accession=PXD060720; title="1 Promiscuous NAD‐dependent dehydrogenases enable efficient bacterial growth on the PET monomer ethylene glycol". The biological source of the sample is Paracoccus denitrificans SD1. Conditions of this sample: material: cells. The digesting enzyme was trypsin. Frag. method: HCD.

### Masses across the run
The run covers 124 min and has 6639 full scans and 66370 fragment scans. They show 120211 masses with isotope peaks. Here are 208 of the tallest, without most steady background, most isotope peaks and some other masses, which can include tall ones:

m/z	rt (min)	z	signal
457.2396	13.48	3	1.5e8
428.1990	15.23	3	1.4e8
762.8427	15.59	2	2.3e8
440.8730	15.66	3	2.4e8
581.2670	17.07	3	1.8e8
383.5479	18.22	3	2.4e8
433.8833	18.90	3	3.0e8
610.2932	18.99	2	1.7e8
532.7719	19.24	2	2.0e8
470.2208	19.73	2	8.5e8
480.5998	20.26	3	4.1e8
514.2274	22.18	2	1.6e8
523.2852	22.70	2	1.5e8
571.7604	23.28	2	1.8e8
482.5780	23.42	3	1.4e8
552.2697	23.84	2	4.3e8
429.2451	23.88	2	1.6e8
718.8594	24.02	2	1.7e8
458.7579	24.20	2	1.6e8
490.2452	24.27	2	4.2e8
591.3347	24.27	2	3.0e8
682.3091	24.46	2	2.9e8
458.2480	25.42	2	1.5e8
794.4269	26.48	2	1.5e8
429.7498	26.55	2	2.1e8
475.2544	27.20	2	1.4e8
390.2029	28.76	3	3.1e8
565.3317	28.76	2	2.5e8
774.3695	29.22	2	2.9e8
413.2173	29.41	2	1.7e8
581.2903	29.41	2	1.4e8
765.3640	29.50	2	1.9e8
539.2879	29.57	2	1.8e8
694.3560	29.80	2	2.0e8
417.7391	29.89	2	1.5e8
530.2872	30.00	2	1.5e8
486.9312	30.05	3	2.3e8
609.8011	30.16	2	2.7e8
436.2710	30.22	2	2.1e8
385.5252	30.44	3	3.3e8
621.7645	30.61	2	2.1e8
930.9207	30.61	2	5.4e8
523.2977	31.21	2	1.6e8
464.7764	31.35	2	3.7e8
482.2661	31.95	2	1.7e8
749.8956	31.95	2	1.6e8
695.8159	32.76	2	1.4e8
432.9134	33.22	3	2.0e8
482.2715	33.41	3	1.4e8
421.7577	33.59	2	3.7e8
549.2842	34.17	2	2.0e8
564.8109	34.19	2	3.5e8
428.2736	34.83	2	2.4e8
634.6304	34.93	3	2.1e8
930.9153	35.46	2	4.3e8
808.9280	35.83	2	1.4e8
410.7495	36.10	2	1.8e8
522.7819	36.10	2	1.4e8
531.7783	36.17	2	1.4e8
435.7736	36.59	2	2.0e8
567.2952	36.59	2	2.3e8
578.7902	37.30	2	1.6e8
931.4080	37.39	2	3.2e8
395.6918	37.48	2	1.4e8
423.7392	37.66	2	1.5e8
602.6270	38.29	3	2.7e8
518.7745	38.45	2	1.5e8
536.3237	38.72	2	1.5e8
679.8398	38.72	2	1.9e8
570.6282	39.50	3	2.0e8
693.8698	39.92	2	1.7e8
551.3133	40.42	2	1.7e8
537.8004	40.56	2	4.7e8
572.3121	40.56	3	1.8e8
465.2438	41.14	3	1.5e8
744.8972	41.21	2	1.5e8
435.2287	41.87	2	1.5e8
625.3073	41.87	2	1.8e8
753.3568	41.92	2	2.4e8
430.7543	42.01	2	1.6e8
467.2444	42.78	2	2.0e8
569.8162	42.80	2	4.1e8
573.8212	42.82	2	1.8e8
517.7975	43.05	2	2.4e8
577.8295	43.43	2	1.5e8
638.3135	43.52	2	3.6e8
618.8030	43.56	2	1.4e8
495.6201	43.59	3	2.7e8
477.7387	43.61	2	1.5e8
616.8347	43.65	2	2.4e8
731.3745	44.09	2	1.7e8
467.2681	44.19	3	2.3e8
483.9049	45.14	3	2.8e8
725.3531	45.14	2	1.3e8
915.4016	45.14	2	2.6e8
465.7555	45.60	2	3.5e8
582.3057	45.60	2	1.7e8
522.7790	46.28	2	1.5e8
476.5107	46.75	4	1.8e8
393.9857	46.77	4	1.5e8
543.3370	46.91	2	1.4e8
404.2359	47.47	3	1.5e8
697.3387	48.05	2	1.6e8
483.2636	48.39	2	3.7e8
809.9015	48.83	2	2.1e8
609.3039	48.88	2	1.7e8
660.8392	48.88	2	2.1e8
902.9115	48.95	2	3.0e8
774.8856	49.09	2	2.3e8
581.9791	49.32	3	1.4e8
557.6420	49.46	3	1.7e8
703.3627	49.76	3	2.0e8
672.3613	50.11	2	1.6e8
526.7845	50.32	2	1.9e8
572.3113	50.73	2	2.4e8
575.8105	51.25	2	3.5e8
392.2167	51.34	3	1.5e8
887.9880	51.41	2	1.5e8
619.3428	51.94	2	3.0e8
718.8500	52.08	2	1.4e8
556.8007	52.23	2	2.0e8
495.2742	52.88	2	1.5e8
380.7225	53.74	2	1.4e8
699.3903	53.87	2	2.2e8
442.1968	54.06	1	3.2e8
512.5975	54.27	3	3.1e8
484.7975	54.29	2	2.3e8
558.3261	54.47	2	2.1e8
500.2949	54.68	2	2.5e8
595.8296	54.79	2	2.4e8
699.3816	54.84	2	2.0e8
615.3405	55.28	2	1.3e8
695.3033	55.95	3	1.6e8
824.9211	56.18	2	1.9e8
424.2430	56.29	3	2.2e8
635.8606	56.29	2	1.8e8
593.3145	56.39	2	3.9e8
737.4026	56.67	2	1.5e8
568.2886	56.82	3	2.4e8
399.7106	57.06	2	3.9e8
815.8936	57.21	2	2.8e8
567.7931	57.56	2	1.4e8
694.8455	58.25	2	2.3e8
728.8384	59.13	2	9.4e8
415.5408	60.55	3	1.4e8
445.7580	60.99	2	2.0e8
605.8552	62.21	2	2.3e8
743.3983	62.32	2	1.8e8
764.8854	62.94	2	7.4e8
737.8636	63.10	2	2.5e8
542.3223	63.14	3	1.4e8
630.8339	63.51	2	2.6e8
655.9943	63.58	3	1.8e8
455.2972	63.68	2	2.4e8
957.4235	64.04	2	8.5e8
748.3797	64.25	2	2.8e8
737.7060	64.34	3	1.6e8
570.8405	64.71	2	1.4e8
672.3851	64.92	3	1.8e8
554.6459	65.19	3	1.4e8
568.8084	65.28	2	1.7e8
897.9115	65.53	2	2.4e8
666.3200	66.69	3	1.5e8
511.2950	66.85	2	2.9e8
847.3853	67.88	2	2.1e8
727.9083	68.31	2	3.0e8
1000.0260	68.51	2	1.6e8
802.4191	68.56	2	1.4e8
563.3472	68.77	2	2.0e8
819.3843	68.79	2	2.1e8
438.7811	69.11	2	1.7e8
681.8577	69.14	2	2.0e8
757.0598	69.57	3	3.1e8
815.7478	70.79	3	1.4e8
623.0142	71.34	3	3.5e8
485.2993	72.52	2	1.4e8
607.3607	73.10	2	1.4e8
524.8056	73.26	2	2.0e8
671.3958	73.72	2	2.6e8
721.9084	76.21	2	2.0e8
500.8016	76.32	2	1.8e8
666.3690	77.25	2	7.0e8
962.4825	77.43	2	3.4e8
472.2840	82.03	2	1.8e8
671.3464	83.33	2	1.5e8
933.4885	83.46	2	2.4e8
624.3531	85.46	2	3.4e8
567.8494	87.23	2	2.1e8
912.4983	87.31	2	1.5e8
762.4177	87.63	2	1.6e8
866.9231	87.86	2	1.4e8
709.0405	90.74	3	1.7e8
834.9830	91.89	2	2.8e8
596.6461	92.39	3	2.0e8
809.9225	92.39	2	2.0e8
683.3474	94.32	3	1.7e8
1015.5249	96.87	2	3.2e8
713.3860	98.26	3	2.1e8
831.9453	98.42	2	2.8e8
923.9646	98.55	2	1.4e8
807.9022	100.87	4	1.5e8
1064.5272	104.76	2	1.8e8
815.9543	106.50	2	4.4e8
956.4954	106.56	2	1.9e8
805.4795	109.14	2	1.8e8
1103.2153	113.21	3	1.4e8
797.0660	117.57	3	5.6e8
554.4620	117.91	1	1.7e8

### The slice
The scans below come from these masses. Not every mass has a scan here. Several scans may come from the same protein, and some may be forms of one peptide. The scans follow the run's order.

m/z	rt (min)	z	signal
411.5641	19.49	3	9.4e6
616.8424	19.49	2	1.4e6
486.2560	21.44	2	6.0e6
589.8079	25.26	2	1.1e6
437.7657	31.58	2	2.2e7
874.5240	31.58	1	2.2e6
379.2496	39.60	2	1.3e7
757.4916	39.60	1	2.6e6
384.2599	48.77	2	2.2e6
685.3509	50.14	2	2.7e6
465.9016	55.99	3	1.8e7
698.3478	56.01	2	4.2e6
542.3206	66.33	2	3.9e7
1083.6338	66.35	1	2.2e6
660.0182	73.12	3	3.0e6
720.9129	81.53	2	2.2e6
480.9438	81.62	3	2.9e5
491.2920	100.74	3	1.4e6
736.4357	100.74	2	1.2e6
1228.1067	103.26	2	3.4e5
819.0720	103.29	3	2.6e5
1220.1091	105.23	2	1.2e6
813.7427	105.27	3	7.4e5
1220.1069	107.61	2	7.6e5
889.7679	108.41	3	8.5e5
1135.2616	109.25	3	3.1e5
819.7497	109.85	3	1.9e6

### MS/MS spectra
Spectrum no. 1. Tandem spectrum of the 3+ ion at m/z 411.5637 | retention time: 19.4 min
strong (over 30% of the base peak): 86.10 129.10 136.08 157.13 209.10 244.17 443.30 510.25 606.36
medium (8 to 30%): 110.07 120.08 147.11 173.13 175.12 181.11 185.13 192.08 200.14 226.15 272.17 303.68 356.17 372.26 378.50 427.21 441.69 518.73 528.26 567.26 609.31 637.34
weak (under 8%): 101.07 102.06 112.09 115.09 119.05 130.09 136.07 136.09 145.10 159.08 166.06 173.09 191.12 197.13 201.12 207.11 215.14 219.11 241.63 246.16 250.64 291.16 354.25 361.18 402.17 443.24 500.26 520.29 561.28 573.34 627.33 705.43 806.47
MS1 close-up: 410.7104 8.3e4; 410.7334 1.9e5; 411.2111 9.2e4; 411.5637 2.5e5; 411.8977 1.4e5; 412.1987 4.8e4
Top hit: AHFATVYAKPK
Est. probability: 0.99
Lower-ranked matches: nothing close
Peak annotations:
110.07	immonium H
120.08	immonium F
129.10	y1-18
130.09	y1-17
136.08	immonium Y
145.10	internal AT-28
147.11	y1
173.09	internal AT
173.13	internal TV-28
181.11	a2
191.12	internal FA-28
200.14	internal AK
201.12	internal TV
209.10	b2
219.11	internal FA
226.15	y2-18
244.17	y2
303.68	y5(2+)
354.25	y3-18
356.17	b3
372.26	y3
427.21	b4
443.30	y4
500.26	a5
510.25	b5-18
528.26	b5
606.36	y5
609.31	b6-18
627.33	b6
705.43	y6
806.47	y7

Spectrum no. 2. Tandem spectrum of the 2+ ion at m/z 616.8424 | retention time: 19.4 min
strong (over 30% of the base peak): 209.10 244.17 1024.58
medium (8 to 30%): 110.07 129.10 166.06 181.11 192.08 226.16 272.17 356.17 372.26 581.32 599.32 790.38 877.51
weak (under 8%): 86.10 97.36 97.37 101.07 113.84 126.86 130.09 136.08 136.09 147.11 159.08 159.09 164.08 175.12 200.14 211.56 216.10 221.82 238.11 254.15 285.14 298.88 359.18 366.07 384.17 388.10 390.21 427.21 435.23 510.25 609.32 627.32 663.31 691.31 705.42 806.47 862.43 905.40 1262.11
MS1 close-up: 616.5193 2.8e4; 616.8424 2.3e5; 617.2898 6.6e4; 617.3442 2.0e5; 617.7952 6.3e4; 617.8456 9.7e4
Same neutral mass as scan 1, in a different charge state and at about the same time. The peaks in common include scan 1's b3, b4, b6, y1, y2, y3, y6 and y7.
Top hit: AHFATVYAKPK
Est. probability: 0.99
Lower-ranked matches: nothing close
Peak annotations:
110.07	immonium H
129.10	y1-18
130.09	y1-17
136.08	immonium Y
147.11	y1
181.11	a2
200.14	internal AK
209.10	b2
226.16	y2-18
244.17	y2
285.14	internal HF
356.17	b3
372.26	y3
427.21	b4
435.23	internal ATVY
510.25	b5-18
581.32	y10(2+)
609.32	b6-18
627.32	b6
705.42	y6
790.38	b7
806.47	y7
877.51	y8
1024.58	y9

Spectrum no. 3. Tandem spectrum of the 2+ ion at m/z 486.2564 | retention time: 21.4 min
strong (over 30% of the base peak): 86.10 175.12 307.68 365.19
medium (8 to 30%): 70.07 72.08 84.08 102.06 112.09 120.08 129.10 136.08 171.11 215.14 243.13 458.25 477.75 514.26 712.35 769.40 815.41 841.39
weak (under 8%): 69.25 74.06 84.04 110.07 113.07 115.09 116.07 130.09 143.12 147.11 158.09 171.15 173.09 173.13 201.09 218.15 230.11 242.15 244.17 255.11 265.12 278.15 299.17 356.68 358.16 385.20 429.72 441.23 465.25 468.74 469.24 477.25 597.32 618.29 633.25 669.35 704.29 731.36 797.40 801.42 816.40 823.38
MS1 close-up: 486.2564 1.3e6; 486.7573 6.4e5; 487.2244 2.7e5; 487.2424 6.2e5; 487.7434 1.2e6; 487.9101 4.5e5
Top hit: LEDRPWR
Est. probability: 0.98
Lower-ranked matches: nothing close
Peak annotations:
70.07	immonium P
84.04	immonium E-18
86.10	immonium L/I
102.06	immonium E
112.09	immonium R-17
158.09	y1-17
175.12	y1
215.14	a2
243.13	b2
299.17	y4-17(2+)
307.68	y4(2+)
356.68	y5-17(2+)
358.16	b3
365.19	y5(2+)
429.72	y6(2+)
441.23	y3-17
458.25	y3
477.25	precursor-18(2+)
477.75	precursor-17(2+)
514.26	b4
597.32	y4-17
712.35	y5-17
769.40	a6
797.40	b6
841.39	y6-17

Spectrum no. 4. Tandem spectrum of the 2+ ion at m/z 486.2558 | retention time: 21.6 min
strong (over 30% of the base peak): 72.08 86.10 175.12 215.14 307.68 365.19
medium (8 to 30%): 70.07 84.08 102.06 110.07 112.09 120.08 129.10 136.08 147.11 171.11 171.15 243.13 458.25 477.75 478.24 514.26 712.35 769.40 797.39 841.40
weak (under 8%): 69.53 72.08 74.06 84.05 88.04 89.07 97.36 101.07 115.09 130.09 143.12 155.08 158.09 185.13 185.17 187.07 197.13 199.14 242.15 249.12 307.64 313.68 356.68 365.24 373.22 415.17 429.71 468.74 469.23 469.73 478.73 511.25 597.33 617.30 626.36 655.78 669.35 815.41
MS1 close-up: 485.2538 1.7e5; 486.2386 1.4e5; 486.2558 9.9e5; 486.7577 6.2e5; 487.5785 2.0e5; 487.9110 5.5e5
The same precursor as scan 3 and at about the same time. Shared peaks include scan 3's b2, b4, b6, y1, y3, y4(2+), y5(2+) and y6(2+).
Top hit: LEDRPWR
Est. probability: 0.98
Lower-ranked matches: nothing close
Peak annotations:
70.07	immonium P
84.05	immonium E-18
86.10	immonium L/I
88.04	immonium D
102.06	immonium E
112.09	immonium R-17
158.09	y1-17
175.12	y1
215.14	a2
243.13	b2
249.12	b4-17(2+)
307.68	y4(2+)
356.68	y5-17(2+)
365.19	y5(2+)
429.71	y6(2+)
458.25	y3
477.75	precursor-17(2+)
514.26	b4
597.33	y4-17
712.35	y5-17
769.40	a6
797.39	b6
841.40	y6-17

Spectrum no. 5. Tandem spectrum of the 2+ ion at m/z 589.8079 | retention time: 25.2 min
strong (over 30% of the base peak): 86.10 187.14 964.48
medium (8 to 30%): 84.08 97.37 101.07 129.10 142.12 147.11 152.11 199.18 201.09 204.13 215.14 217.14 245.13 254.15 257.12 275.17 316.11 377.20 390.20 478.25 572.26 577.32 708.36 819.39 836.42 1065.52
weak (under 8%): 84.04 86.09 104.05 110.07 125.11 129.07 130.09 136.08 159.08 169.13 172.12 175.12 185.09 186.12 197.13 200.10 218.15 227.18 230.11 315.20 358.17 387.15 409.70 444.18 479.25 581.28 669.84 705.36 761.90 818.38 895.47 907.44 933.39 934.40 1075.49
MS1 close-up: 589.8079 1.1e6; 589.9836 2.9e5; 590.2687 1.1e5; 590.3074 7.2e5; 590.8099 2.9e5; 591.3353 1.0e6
Top hit: LTGAQMVTTEK
Est. probability: 0.99
Lower-ranked matches: nothing close
Peak annotations:
84.04	immonium E-18
84.08	immonium K-17
86.10	immonium L/I
101.07	immonium Q
104.05	immonium M
129.07	internal GA
129.10	y1-18
130.09	y1-17
147.11	y1
159.08	internal TG
187.14	a2
197.13	b2-18
200.10	internal AQ
215.14	b2
230.11	internal TGA
254.15	b3-18
257.12	internal GAQ
358.17	internal TGAQ
377.20	y3
409.70	y7-18(2+)
478.25	y4
577.32	y5
708.36	y6
819.39	y7-17
836.42	y7
964.48	y9
1065.52	y10

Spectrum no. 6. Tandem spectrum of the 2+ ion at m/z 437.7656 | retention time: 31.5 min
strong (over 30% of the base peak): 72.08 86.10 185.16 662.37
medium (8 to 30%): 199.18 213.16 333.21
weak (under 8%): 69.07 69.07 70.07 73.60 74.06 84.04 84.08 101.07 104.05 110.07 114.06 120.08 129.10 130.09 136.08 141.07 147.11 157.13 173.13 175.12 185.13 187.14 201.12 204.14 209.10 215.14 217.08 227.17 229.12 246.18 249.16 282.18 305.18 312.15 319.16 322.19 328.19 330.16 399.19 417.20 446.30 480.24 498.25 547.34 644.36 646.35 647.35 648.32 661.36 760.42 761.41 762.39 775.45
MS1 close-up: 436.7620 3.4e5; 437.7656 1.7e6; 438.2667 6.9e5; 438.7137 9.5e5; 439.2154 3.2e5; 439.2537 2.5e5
Top hit: VIDTISVK
Est. probability: 0.99
Lower-ranked matches: nothing close
Peak annotations:
72.08	immonium V
74.06	immonium T
84.08	immonium K-17
86.10	immonium L/I
129.10	y1-18
130.09	y1-17
147.11	y1
173.13	internal IS-28
185.16	a2
201.12	internal IS
213.16	b2
215.14	y4-17(2+)
217.08	internal DT
229.12	internal ID
246.18	y2
312.15	internal IDT-18
328.19	b3
330.16	internal IDT
333.21	y3
417.20	internal DTIS
446.30	y4
547.34	y5
644.36	y6-18
662.37	y6
775.45	y7

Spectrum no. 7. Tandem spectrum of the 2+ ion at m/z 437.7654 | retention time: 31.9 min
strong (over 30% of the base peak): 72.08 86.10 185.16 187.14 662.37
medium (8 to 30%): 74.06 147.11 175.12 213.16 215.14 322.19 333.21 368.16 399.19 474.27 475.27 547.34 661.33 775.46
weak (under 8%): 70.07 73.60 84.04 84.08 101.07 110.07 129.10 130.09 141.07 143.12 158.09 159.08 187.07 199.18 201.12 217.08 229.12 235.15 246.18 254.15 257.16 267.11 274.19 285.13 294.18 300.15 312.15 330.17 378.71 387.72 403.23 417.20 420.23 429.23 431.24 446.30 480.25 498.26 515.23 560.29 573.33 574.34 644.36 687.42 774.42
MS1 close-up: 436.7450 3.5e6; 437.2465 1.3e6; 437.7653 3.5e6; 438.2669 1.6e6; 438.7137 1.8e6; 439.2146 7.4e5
The same precursor as scan 6 and at about the same time. The peaks in common include scan 6's b2, y1, y2, y3, y4, y5, y6 and y7.
Top hit: VIDTISVK
Est. probability: 0.99
Lower-ranked matches: nothing close
Peak annotations:
72.08	immonium V
74.06	immonium T
84.08	immonium K-17
86.10	immonium L/I
129.10	y1-18
130.09	y1-17
147.11	y1
185.16	a2
201.12	internal IS
213.16	b2
215.14	y4-17(2+)
217.08	internal DT
229.12	internal ID
246.18	y2
312.15	internal IDT-18
330.17	internal IDT
333.21	y3
417.20	internal DTIS
429.23	b4
446.30	y4
547.34	y5
644.36	y6-18
662.37	y6
775.46	y7
Likely also present: ADLVAEVR [z=2] - y1 175.12, b2 187.07, y2 274.19, b3 300.15, y3 403.23, y4 474.27, y5 573.33

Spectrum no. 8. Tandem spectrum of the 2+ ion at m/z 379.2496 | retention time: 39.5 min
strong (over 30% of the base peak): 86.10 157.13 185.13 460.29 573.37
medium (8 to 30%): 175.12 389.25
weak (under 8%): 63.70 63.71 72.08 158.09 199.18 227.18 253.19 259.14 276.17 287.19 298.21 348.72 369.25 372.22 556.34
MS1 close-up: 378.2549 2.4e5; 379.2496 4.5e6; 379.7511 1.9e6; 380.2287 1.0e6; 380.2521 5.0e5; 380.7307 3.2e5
Top hit: AILAITR
Est. probability: 0.99
Lower-ranked matches: nothing close
Peak annotations:
86.10	immonium L/I
157.13	a2
158.09	y1-17
175.12	y1
185.13	b2
199.18	internal IL-28
227.18	internal IL
259.14	y2-17
276.17	y2
287.19	y5(2+)
298.21	b3
369.25	b4
372.22	y3-17
389.25	y3
460.29	y4
556.34	y5-17
573.37	y5

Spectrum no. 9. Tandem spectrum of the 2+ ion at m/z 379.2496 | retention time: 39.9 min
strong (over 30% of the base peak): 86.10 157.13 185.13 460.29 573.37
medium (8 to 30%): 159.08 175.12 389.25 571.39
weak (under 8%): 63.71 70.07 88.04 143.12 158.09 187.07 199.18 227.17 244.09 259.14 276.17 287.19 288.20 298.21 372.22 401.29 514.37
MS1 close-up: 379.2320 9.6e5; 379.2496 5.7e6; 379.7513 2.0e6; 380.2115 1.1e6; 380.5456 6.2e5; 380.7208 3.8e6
The same precursor as scan 8 and at about the same time. Shared peaks include that scan's b2, b3, y1, y2, y3, y4, y5 and y5(2+).
Top hit: AILAITR
Est. probability: 0.99
Lower-ranked matches: nothing close
Peak annotations:
86.10	immonium L/I
157.13	a2
158.09	y1-17
175.12	y1
185.13	b2
199.18	internal IL-28
227.17	internal IL
259.14	y2-17
276.17	y2
287.19	y5(2+)
298.21	b3
372.22	y3-17
389.25	y3
460.29	y4
573.37	y5

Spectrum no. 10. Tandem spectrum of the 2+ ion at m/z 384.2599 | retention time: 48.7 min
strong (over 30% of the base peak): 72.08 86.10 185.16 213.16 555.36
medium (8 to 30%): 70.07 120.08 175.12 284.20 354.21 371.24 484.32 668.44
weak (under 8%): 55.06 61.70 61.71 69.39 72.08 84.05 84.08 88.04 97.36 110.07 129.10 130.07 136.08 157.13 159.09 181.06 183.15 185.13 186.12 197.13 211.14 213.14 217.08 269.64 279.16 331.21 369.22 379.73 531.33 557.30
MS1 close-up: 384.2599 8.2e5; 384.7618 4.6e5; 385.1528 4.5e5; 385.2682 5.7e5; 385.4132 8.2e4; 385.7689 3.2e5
Top hit: VLALPVR
Est. probability: 0.99
Lower-ranked matches: nothing close
Peak annotations:
70.07	immonium P
72.08	immonium V
86.10	immonium L/I
157.13	internal LA-28
175.12	y1
183.15	internal LP-28
185.13	internal LA
185.16	a2
197.13	internal PV
211.14	internal LP
213.16	b2
284.20	b3
354.21	y3-17
371.24	y3
484.32	y4
555.36	y5
668.44	y6

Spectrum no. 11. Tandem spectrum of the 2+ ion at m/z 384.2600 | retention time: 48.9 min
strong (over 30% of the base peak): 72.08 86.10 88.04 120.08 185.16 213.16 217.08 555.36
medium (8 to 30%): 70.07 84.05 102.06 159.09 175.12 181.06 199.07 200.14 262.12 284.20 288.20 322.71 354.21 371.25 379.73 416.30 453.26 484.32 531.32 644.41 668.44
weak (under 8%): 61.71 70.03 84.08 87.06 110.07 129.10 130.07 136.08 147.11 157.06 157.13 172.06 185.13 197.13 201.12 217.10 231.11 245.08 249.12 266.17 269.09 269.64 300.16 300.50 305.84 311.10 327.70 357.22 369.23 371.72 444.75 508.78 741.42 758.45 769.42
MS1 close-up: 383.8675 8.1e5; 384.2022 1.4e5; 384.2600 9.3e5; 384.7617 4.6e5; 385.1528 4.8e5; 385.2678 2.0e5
The same precursor as scan 10 and at about the same time. Recurring here: that scan's b2, b3, y1, y3, y4, y5 and y6.
Top hit: VLALPVR
Est. probability: 0.95
Lower-ranked matches: nothing close
Peak annotations:
70.07	immonium P
72.08	immonium V
86.10	immonium L/I
157.13	internal LA-28
175.12	y1
185.13	internal LA
185.16	a2
197.13	internal PV
213.16	b2
284.20	b3
354.21	y3-17
371.25	y3
484.32	y4
555.36	y5
668.44	y6

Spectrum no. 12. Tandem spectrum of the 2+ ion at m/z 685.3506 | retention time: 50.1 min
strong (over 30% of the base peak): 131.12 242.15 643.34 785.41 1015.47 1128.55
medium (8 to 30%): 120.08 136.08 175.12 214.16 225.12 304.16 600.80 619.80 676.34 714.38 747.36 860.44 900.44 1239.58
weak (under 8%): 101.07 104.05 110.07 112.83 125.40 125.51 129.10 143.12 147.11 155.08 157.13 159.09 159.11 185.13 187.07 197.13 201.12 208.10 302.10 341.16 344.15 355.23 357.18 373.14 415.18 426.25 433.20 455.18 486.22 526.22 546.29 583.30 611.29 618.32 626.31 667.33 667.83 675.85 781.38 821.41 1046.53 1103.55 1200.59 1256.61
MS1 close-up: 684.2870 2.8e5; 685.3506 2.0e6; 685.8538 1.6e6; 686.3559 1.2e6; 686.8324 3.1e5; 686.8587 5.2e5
Top hit: LQLDDAAPLEER
Est. probability: 0.99
Lower-ranked matches: nothing close
Peak annotations:
101.07	immonium Q
175.12	y1
187.07	internal DA
214.16	a2
225.12	b2-17
242.15	b2
302.10	internal DDA
304.16	y2
344.15	internal LDD
355.23	b3
357.18	internal QLD
373.14	internal DDAA
415.18	internal LDDA
433.20	y3
546.29	y4
619.80	y11-18(2+)
626.31	y5-17
643.34	y5
676.34	precursor-18(2+)
714.38	y6
785.41	y7
900.44	y8
1015.47	y9
1128.55	y10
1239.58	y11-17
1256.61	y11

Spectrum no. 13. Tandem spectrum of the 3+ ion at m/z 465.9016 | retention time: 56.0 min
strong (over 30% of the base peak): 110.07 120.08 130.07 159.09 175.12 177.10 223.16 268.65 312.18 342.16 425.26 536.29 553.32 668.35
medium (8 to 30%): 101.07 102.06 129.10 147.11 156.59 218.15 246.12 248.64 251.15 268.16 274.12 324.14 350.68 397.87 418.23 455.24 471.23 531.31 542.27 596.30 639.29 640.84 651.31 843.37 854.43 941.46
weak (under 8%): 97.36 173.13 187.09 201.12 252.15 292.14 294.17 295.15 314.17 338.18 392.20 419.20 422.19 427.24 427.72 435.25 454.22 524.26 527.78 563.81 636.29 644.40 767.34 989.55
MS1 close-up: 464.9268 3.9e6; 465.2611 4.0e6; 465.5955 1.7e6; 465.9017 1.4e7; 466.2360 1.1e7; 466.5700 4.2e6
Top hit: GFHISWDQLHR
Est. probability: 0.99
Lower-ranked matches: nothing close
Peak annotations:
101.07	immonium Q
110.07	immonium H
120.08	immonium F
156.59	y2(2+)
159.09	immonium W
173.13	internal IS-28
175.12	y1
177.10	a2
187.09	b2-18
201.12	internal IS
223.16	internal HI-28
246.12	internal SW-28
251.15	internal HI
268.65	y4-17(2+)
274.12	internal SW
294.17	y2-18
295.15	y2-17
312.18	y2
324.14	b3-18
338.18	internal HIS
342.16	b3
397.87	y9(3+)
419.20	y6-17(2+)
422.19	b7(2+)
425.26	y3
427.24	a4
427.72	y6(2+)
455.24	b4
471.23	y7(2+)
524.26	b5-18
527.78	y8(2+)
536.29	y4-17
542.27	b5
553.32	y4
596.30	y9(2+)
668.35	y5
843.37	b7
854.43	y6
941.46	y7

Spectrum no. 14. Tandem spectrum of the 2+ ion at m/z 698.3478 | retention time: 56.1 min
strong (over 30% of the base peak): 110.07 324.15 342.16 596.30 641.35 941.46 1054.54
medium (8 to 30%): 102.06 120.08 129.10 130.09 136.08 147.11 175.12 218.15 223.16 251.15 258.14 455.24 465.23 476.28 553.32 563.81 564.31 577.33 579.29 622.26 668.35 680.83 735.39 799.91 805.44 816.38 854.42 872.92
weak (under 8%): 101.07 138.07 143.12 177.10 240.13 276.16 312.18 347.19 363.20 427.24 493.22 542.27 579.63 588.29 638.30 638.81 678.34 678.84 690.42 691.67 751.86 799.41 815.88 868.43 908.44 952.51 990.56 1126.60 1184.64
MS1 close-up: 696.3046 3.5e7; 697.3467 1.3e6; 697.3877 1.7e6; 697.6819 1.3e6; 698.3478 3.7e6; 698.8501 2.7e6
Same neutral mass as scan 13, in a different charge state and at about the same time. The peaks in common include scan 13's b5, y1, y2, y4, y5, y6, y7 and y9(2+).
Top hit: GFHISWDQLHR
Est. probability: 0.99
Lower-ranked matches: nothing close
Peak annotations:
101.07	immonium Q
110.07	immonium H
120.08	immonium F
175.12	y1
177.10	a2
223.16	internal HI-28
251.15	internal HI
312.18	y2
324.15	b3-18
342.16	b3
427.24	a4
455.24	b4
542.27	b5
553.32	y4
596.30	y9(2+)
668.35	y5
854.42	y6
941.46	y7
1054.54	y8
Likely also present: KEDYDEEQTFDLTISTR [z=3] - b2 258.14, y3 363.20, y4 476.28, y5 577.33, y6 690.42, y7 805.44, y8 952.51

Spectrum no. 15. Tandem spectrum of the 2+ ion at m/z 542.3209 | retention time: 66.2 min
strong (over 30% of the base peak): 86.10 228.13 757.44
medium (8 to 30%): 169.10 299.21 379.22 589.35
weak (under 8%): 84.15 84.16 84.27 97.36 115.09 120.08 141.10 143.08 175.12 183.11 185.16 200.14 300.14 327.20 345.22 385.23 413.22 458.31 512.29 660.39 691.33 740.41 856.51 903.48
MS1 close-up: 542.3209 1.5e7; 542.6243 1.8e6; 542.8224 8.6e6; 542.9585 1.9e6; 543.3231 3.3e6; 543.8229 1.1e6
Top hit: GGLVPAMIVAR
Est. probability: 0.99
Lower-ranked matches: nothing close
Peak annotations:
86.10	immonium L/I
141.10	internal PA-28
169.10	internal PA
175.12	y1
200.14	a3
228.13	b3
299.21	a4
300.14	internal PAM
327.20	b4
345.22	y3
379.22	y7(2+)
413.22	internal PAMI
458.31	y4
512.29	internal PAMIV
589.35	y5
660.39	y6
740.41	y7-17
757.44	y7
856.51	y8

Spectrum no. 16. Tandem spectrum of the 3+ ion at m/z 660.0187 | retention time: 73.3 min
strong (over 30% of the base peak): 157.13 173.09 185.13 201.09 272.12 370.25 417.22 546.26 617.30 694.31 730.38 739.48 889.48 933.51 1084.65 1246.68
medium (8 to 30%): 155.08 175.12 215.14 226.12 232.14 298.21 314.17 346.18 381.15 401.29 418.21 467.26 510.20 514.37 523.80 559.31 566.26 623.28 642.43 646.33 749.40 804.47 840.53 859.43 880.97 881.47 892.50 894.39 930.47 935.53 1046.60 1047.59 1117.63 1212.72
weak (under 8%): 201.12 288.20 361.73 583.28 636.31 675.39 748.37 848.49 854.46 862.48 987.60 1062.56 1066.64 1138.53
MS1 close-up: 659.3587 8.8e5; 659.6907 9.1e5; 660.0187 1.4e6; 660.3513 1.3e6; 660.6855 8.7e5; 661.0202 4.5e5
Top hit: AEALEDHQPFTPQLLIR
Est. probability: 0.99
Lower-ranked matches: nothing close
Peak annotations:
157.13	internal AL-28
173.09	a2
175.12	y1
185.13	internal AL
201.09	b2
226.12	internal QP
272.12	b3
288.20	y2
314.17	internal EAL
361.73	y6-17(2+)
370.25	y6(2+)
381.15	internal DHQ
401.29	y3
510.20	internal EDHQ
514.37	y4
642.43	y5
675.39	y11(2+)
739.48	y6
840.53	y7
880.97	y15-17(2+)
881.47	y15-17(2+) iso1
889.48	y15(2+)
894.39	b8
987.60	y8
1066.64	y9-18
1084.65	y9
1138.53	b10
1212.72	y10

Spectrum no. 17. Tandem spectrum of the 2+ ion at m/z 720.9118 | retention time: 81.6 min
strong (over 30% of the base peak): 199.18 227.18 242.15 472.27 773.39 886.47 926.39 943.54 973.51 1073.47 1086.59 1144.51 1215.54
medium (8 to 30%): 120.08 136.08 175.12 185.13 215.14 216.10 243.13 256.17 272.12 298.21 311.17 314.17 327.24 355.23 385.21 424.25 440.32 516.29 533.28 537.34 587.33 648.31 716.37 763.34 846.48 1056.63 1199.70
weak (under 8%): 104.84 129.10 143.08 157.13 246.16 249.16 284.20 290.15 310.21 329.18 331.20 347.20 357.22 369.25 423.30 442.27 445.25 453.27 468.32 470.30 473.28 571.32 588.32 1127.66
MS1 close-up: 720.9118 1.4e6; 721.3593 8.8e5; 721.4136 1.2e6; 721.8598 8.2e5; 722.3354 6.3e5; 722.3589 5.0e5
Top hit: AGLLLSIGEAAAQAR
Est. probability: 0.99
Lower-ranked matches: nothing close
Peak annotations:
175.12	y1
242.15	b3
246.16	y2
272.12	internal EAA
284.20	internal GLL
327.24	a4
355.23	b4
440.32	a5
445.25	y4
468.32	b5
516.29	y5
537.34	b6-18
587.33	y6
716.37	y7
773.39	y8
886.47	y9
973.51	y10
1086.59	y11
Likely also present: LLAAFYDDWTAR [z=2] - b2 227.18, b3 298.21, y3 347.20, b4 369.25, y4 533.28, y5 648.31, y6 763.34, y8 1073.47, y9 1144.51, y10 1215.54

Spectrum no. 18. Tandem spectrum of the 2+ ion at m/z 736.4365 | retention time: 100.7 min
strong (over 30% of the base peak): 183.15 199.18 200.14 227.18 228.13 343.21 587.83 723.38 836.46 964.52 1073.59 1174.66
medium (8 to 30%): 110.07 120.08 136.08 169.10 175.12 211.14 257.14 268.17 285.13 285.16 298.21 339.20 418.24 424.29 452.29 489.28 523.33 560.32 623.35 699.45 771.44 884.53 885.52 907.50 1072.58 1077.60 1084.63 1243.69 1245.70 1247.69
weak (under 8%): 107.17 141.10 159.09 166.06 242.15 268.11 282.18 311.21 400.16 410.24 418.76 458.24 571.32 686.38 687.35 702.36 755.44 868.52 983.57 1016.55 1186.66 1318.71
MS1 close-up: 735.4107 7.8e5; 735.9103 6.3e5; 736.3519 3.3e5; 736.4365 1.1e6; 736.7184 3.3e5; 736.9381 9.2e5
Top hit: LLAPLGALYAAATAR
Est. probability: 0.99
Lower-ranked matches: nothing close
Peak annotations:
136.08	immonium Y
141.10	internal AP-28
169.10	internal AP
175.12	y1
183.15	internal PL-28
199.18	a2
211.14	internal PL
227.18	b2
242.15	internal LGA
268.17	internal PLG
282.18	internal LAP
298.21	b3
339.20	internal APLG
418.24	y4
452.29	internal PLGAL
489.28	y5
560.32	y6
587.83	y12(2+)
623.35	y13(2+)
723.38	y7
836.46	y8
907.50	y9
964.52	y10
1077.60	y11
1174.66	y12
1245.70	y13
Likely also present: NLGLGMISILDPAR [z=2] - b2 228.13, b3 285.16, y3 343.21, y4 458.24, y5 571.32, y7 771.44, y10 1072.58

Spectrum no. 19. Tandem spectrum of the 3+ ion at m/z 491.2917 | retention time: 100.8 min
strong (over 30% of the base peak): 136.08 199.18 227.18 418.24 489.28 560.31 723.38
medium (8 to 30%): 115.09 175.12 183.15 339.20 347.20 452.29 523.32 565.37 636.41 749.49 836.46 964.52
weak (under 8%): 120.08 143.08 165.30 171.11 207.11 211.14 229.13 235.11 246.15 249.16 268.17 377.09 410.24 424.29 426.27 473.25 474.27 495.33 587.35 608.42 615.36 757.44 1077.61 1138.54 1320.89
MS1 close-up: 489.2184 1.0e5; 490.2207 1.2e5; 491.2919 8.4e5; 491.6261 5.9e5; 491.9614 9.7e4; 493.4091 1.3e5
Same neutral mass as scan 18, in a different charge state and at about the same time. The peaks in common include that scan's y1, y4, y5, y6, y7, y8, y10 and y11.
Top hit: LLAPLGALYAAATAR
Est. probability: 0.99
Lower-ranked matches: nothing close
Peak annotations:
115.09	internal AA-28
136.08	immonium Y
143.08	internal AA
171.11	internal LG
175.12	y1
183.15	internal PL-28
199.18	a2
207.11	internal YA-28
211.14	internal PL
227.18	b2
229.13	y2-17
235.11	internal YA
246.15	y2
268.17	internal PLG
339.20	internal APLG
347.20	y3
418.24	y4
452.29	internal PLGAL
489.28	y5
560.31	y6
565.37	b6
608.42	a7
636.41	b7
723.38	y7
749.49	b8
836.46	y8
964.52	y10
1077.61	y11

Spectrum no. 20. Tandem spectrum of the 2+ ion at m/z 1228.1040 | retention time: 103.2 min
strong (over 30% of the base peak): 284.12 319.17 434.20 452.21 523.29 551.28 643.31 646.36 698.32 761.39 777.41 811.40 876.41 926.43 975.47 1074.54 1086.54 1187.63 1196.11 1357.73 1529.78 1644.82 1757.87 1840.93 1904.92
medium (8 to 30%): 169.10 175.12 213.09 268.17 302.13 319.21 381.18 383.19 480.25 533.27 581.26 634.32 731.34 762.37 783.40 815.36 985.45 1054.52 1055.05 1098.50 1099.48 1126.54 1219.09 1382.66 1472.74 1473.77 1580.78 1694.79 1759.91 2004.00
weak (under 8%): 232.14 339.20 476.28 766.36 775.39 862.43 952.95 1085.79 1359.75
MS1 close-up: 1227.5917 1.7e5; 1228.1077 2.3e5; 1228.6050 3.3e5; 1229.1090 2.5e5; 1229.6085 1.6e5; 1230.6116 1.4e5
Top hit: APDPAVM[+15.9949]LDGDGILVVDDLVDSGR
Est. probability: 0.99
Lower-ranked matches: nothing close
Peak annotations:
169.10	b2
175.12	y1
213.09	internal PD
232.14	y2
268.17	internal PAV
284.12	b3
302.13	internal VDS
319.17	y3
381.18	b4
383.19	internal DPAV
434.20	y4
452.21	b5
480.25	internal PDPAV
523.29	a6
533.27	y5
551.28	b6
634.32	b7-64
643.31	internal PAVM[+15.9949]LD
646.36	y6
698.32	b7
761.39	y7
783.40	a8
811.40	b8
862.43	b9-64
876.41	y8
926.43	b9
952.95	y18(2+)
975.47	y9
1074.54	y10
1086.54	y21(2+)
1098.50	b11
1187.63	y11
1196.11	precursor-64(2+)
1219.09	precursor-18(2+)
1357.73	y13
1472.74	y14
1529.78	y15
1644.82	y16
1757.87	y17
1840.93	y18-64
1904.92	y18
2004.00	y19

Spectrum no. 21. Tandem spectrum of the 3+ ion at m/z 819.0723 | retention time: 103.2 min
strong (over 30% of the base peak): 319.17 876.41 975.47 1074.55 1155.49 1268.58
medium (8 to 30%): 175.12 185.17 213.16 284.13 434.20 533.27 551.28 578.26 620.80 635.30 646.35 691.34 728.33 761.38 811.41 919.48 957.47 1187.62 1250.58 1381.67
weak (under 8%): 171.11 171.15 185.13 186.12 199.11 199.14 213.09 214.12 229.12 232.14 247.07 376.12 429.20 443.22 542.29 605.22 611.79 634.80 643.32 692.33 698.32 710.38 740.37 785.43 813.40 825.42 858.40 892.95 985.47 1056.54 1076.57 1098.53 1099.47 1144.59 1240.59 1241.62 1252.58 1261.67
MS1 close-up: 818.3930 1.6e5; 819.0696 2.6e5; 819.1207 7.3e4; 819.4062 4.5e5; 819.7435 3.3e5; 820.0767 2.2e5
Same neutral mass as scan 20, in a different charge state and at about the same time. The peaks in common include that scan's y4, y5, y6, y7, y8, y9, y10 and y11.
Top hit: APDPAVM[+15.9949]LDGDGILVVDDLVDSGR
Est. probability: 0.99
Lower-ranked matches: nothing close
Peak annotations:
171.11	internal AV
171.15	internal VV-28
175.12	y1
185.17	internal LV-28
199.14	internal VV
213.09	internal PD
213.16	internal LV
229.12	internal LD
232.14	y2
284.13	b3
319.17	y3
429.20	internal VVDD
434.20	y4
533.27	y5
551.28	b6
643.32	internal PAVM[+15.9949]LD
646.35	y6
698.32	b7
761.38	y7
811.41	b8
813.40	precursor-17(3+)
858.40	y8-18
876.41	y8
957.47	y9-18
975.47	y9
1056.54	y10-18
1074.55	y10
1155.49	b12
1187.62	y11
1240.59	a13
1250.58	b13-18
1268.58	b13
1381.67	b14

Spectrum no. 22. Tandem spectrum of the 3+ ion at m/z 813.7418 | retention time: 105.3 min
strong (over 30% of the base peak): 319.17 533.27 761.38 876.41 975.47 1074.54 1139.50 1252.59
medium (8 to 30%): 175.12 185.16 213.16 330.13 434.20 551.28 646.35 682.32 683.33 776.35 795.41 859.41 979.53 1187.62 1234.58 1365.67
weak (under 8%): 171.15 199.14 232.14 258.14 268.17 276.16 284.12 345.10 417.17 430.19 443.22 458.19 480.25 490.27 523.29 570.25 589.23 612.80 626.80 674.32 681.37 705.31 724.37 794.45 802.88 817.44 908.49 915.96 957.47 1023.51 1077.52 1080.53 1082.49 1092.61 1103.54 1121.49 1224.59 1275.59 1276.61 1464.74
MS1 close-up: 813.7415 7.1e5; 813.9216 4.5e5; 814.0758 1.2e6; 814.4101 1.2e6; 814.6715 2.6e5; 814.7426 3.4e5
Relative to scan 20, the neutral mass is about 15.99 Da lighter. Shared peaks include that scan's y4, y5, y6, y7, y8, y9, y10 and y11. Shifted by that mass: scan 20's b7 to 682.32, b8 to 795.41, b11 to 1082.49.
Top hit: APDPAVMLDGDGILVVDDLVDSGR
Est. probability: 0.95
Lower-ranked matches: nothing close
Peak annotations:
171.15	internal VV-28
175.12	y1
185.16	internal LV-28
199.14	internal VV
213.16	internal LV
232.14	y2
268.17	internal PAV
284.12	b3
319.17	y3
330.13	internal VDD
345.10	internal DGDG
417.17	y4-17
430.19	y8-17(2+)
434.20	y4
480.25	internal PDPAV
523.29	a6
533.27	y5
551.28	b6
646.35	y6
682.32	b7
761.38	y7
795.41	b8
876.41	y8
957.47	y9-18
975.47	y9
1074.54	y10
1082.49	b11
1121.49	b12-18
1139.50	b12
1187.62	y11
1224.59	a13
1234.58	b13-18
1252.59	b13
1365.67	b14
1464.74	b15
Likely also present: LNRPEALNALNSQLLSELGDALADADRNEK [z=4] - y2 276.16, b6 681.37, b7 794.45, b8 908.49, b9 979.53, b10 1092.61

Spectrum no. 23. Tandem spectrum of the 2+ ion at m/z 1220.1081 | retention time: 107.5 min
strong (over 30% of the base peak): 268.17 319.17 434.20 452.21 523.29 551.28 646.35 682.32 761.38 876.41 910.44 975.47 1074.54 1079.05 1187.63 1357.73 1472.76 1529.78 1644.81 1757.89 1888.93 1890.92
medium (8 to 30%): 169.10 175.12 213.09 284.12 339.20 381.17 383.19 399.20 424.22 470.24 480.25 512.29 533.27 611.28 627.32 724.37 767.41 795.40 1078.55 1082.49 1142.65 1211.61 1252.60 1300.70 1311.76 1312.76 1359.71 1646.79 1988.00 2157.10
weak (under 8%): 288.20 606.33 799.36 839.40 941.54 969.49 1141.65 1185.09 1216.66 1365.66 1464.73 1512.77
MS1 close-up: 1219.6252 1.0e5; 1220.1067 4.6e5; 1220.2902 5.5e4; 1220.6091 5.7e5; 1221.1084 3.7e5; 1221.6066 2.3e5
The same neutral mass as scan 22, in a different charge state, but 2 min later. The peaks in common include that scan's y4, y5, y6, y7, y8, y9, y10 and y11.
Top hit: APDPAVMLDGDGILVVDDLVDSGR
Est. probability: 0.99
Lower-ranked matches: nothing close
Peak annotations:
169.10	b2
175.12	y1
213.09	internal PD
268.17	internal PAV
284.12	b3
319.17	y3
381.17	b4
383.19	internal DPAV
399.20	internal PAVM
424.22	a5
434.20	y4
452.21	b5
480.25	internal PDPAV
512.29	internal PAVML
523.29	a6
533.27	y5
551.28	b6
611.28	internal PDPAVM
627.32	internal PAVMLD
646.35	y6
682.32	b7
761.38	y7
767.41	a8
795.40	b8
876.41	y8
910.44	b9
975.47	y9
1074.54	y10
1078.55	y21(2+)
1079.05	y21(2+) iso1
1082.49	b11
1187.63	y11
1300.70	y12
1357.73	y13
1365.66	b14
1464.73	b15
1472.76	y14
1512.77	y15-17
1529.78	y15
1644.81	y16
1757.89	y17
1888.93	y18
1988.00	y19

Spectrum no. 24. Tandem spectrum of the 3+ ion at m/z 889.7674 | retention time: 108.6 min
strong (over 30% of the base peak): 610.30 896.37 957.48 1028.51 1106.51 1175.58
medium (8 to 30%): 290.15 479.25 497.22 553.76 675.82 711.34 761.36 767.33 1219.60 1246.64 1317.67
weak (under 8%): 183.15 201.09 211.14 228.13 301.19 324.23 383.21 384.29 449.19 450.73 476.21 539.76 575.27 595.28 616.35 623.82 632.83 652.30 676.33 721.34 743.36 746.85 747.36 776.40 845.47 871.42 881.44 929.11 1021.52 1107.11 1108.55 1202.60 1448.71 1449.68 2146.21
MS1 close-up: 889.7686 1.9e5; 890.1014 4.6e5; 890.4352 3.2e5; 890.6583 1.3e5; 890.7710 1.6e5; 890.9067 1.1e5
Top hit: HSAAEVGDEPLLMAAFAPVWVADDR
Est. probability: 0.99
Lower-ranked matches: nothing close
Peak annotations:
183.15	internal PL-28
201.09	internal AE
211.14	internal PL
290.15	y2
324.23	internal PLL
383.21	internal PVW
476.21	y4
479.25	y8(2+)
497.22	b10(2+)
553.76	b11(2+)
575.27	y5
595.28	b6
610.30	b12(2+)
623.82	y11(2+)
652.30	b7
675.82	b13(2+)
711.34	b14(2+)
743.36	y6-18
746.85	b15(2+)
747.36	b15(2+) iso1
761.36	y6
767.33	b8
896.37	b9
957.48	y8
1028.51	y9
1106.51	b11
1175.58	y10
1219.60	b12
1246.64	y11
1317.67	y12
1448.71	y13

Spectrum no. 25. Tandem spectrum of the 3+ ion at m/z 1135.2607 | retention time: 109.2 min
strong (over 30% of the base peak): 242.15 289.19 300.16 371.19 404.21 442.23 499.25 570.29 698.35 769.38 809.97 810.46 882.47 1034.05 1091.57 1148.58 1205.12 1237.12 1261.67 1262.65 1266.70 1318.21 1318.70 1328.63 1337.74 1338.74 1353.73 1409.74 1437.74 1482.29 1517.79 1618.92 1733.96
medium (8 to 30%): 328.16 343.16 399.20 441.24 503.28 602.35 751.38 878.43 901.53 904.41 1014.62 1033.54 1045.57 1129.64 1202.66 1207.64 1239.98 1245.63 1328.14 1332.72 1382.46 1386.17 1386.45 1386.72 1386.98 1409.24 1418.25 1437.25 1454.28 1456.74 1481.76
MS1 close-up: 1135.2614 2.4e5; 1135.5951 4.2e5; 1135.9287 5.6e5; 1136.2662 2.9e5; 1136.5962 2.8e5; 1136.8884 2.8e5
Top hit: AAVEAGAQAILLDDGFQDPALAHDLSLVVVDAAK
Est. probability: 0.99
Lower-ranked matches: nothing close
Peak annotations:
242.15	b3
289.19	y3
300.16	internal AVE
328.16	internal AGAQ
371.19	b4
404.21	y4
442.23	b5
499.25	b6
503.28	y5
570.29	b7
602.35	y6
698.35	b8
751.38	b9-18
769.38	b9
809.97	y16(2+)
810.46	y16(2+) iso1
882.47	b10
901.53	y9
1014.62	y10
1033.54	y20(2+)
1034.05	y20(2+) iso1
1129.64	y11
1148.58	y22(2+)
1205.12	y23(2+)
1261.67	y24(2+)
1266.70	y12
1318.21	y25(2+)
1318.70	y25(2+) iso1
1337.74	y13
1338.74	y13 iso1
1353.73	y26(2+)
1409.24	y27-17(2+)
1409.74	y27-17(2+) iso1
1481.76	y29(2+)
1618.92	y16
1733.96	y17

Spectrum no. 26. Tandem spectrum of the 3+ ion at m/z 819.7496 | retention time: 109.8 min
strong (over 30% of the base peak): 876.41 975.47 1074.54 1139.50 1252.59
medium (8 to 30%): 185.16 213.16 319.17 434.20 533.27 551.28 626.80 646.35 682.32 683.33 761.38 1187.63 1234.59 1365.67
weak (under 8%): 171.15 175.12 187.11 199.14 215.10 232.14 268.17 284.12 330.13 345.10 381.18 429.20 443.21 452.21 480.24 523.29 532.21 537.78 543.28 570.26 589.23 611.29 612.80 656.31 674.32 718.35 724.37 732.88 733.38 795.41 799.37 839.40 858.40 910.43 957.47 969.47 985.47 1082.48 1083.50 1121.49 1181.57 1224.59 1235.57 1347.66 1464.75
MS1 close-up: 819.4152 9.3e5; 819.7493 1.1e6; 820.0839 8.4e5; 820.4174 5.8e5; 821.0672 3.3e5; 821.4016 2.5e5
Top hit: APDPAVM[+15.9949]LDGDGILVVDDLVDSGR via the M+2 peak
Est. probability: 0.90
Lower-ranked matches: nothing close
Peak annotations:
171.15	internal VV-28
175.12	y1
185.16	internal LV-28
187.11	internal VD-28
199.14	internal VV
213.16	internal LV
215.10	internal VD
232.14	y2
268.17	internal PAV
284.12	b3
319.17	y3
330.13	internal VDD
345.10	internal DGDG
381.18	b4
429.20	internal VVDD
434.20	y4
443.21	internal VDDL
452.21	b5
480.24	internal PDPAV
523.29	a6
533.27	y5
537.78	y10(2+)
551.28	b6
646.35	y6
761.38	y7
858.40	y8-18
876.41	y8
957.47	y9-18
975.47	y9
1074.54	y10
1187.63	y11

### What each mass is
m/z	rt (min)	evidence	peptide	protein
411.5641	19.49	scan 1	AHFATVYAKPK	gpt
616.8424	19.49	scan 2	AHFATVYAKPK	gpt
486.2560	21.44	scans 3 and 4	LEDRPWR	gpt
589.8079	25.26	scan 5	LTGAQMVTTEK	lpxK
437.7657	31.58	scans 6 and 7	VIDTISVK	gpt
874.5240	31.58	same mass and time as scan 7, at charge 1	VIDTISVK	gpt
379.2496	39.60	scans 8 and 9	AILAITR	gpt
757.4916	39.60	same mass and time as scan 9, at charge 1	AILAITR	gpt
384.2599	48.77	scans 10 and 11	VLALPVR	lpxK
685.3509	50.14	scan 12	LQLDDAAPLEER	lpxK
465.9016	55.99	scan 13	GFHISWDQLHR	gpt
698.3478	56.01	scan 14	GFHISWDQLHR	gpt
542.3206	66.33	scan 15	GGLVPAMIVAR	gpt
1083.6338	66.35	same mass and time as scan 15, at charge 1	GGLVPAMIVAR	gpt
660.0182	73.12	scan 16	AEALEDHQPFTPQLLIR	lpxK
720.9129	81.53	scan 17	AGLLLSIGEAAAQAR	lpxK
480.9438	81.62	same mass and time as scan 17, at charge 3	AGLLLSIGEAAAQAR	lpxK
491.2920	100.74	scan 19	LLAPLGALYAAATAR	lpxK
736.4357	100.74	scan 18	LLAPLGALYAAATAR	lpxK
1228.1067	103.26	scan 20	APDPAVM[+15.9949]LDGDGILVVDDLVDSGR	gpt
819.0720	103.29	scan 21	APDPAVM[+15.9949]LDGDGILVVDDLVDSGR	gpt
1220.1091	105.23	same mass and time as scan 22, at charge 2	APDPAVMLDGDGILVVDDLVDSGR	gpt
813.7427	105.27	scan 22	APDPAVMLDGDGILVVDDLVDSGR	gpt
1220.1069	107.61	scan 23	APDPAVMLDGDGILVVDDLVDSGR	gpt
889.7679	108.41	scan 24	HSAAEVGDEPLLMAAFAPVWVADDR	lpxK
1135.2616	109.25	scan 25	AAVEAGAQAILLDDGFQDPALAHDLSLVVVDAAK	lpxK
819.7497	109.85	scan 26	APDPAVM[+15.9949]LDGDGILVVDDLVDSGR via the M+2 peak	gpt

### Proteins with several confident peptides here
- Scans 1, 2, 3, 4, 6, 7, 8, 9, 13, 14, 15, 20, 21, 22, 23 and 26: 7 peptides of Xanthine-guanine phosphoribosyltransferase (gpt, A1B0C3). These scans cover residues 10-20, 29-53, 59-66, 84-107 and 119-129 of its 165 residues.
- Scans 5, 10, 11, 12, 16, 17, 18, 19, 24 and 25: 8 peptides of Tetraacyldisaccharide 4'-kinase (lpxK, A1B3U2). These scans cover residues 19-33, 100-124, 130-163, 187-201, 259-275, 282-292 and 305-323 of its 329 residues.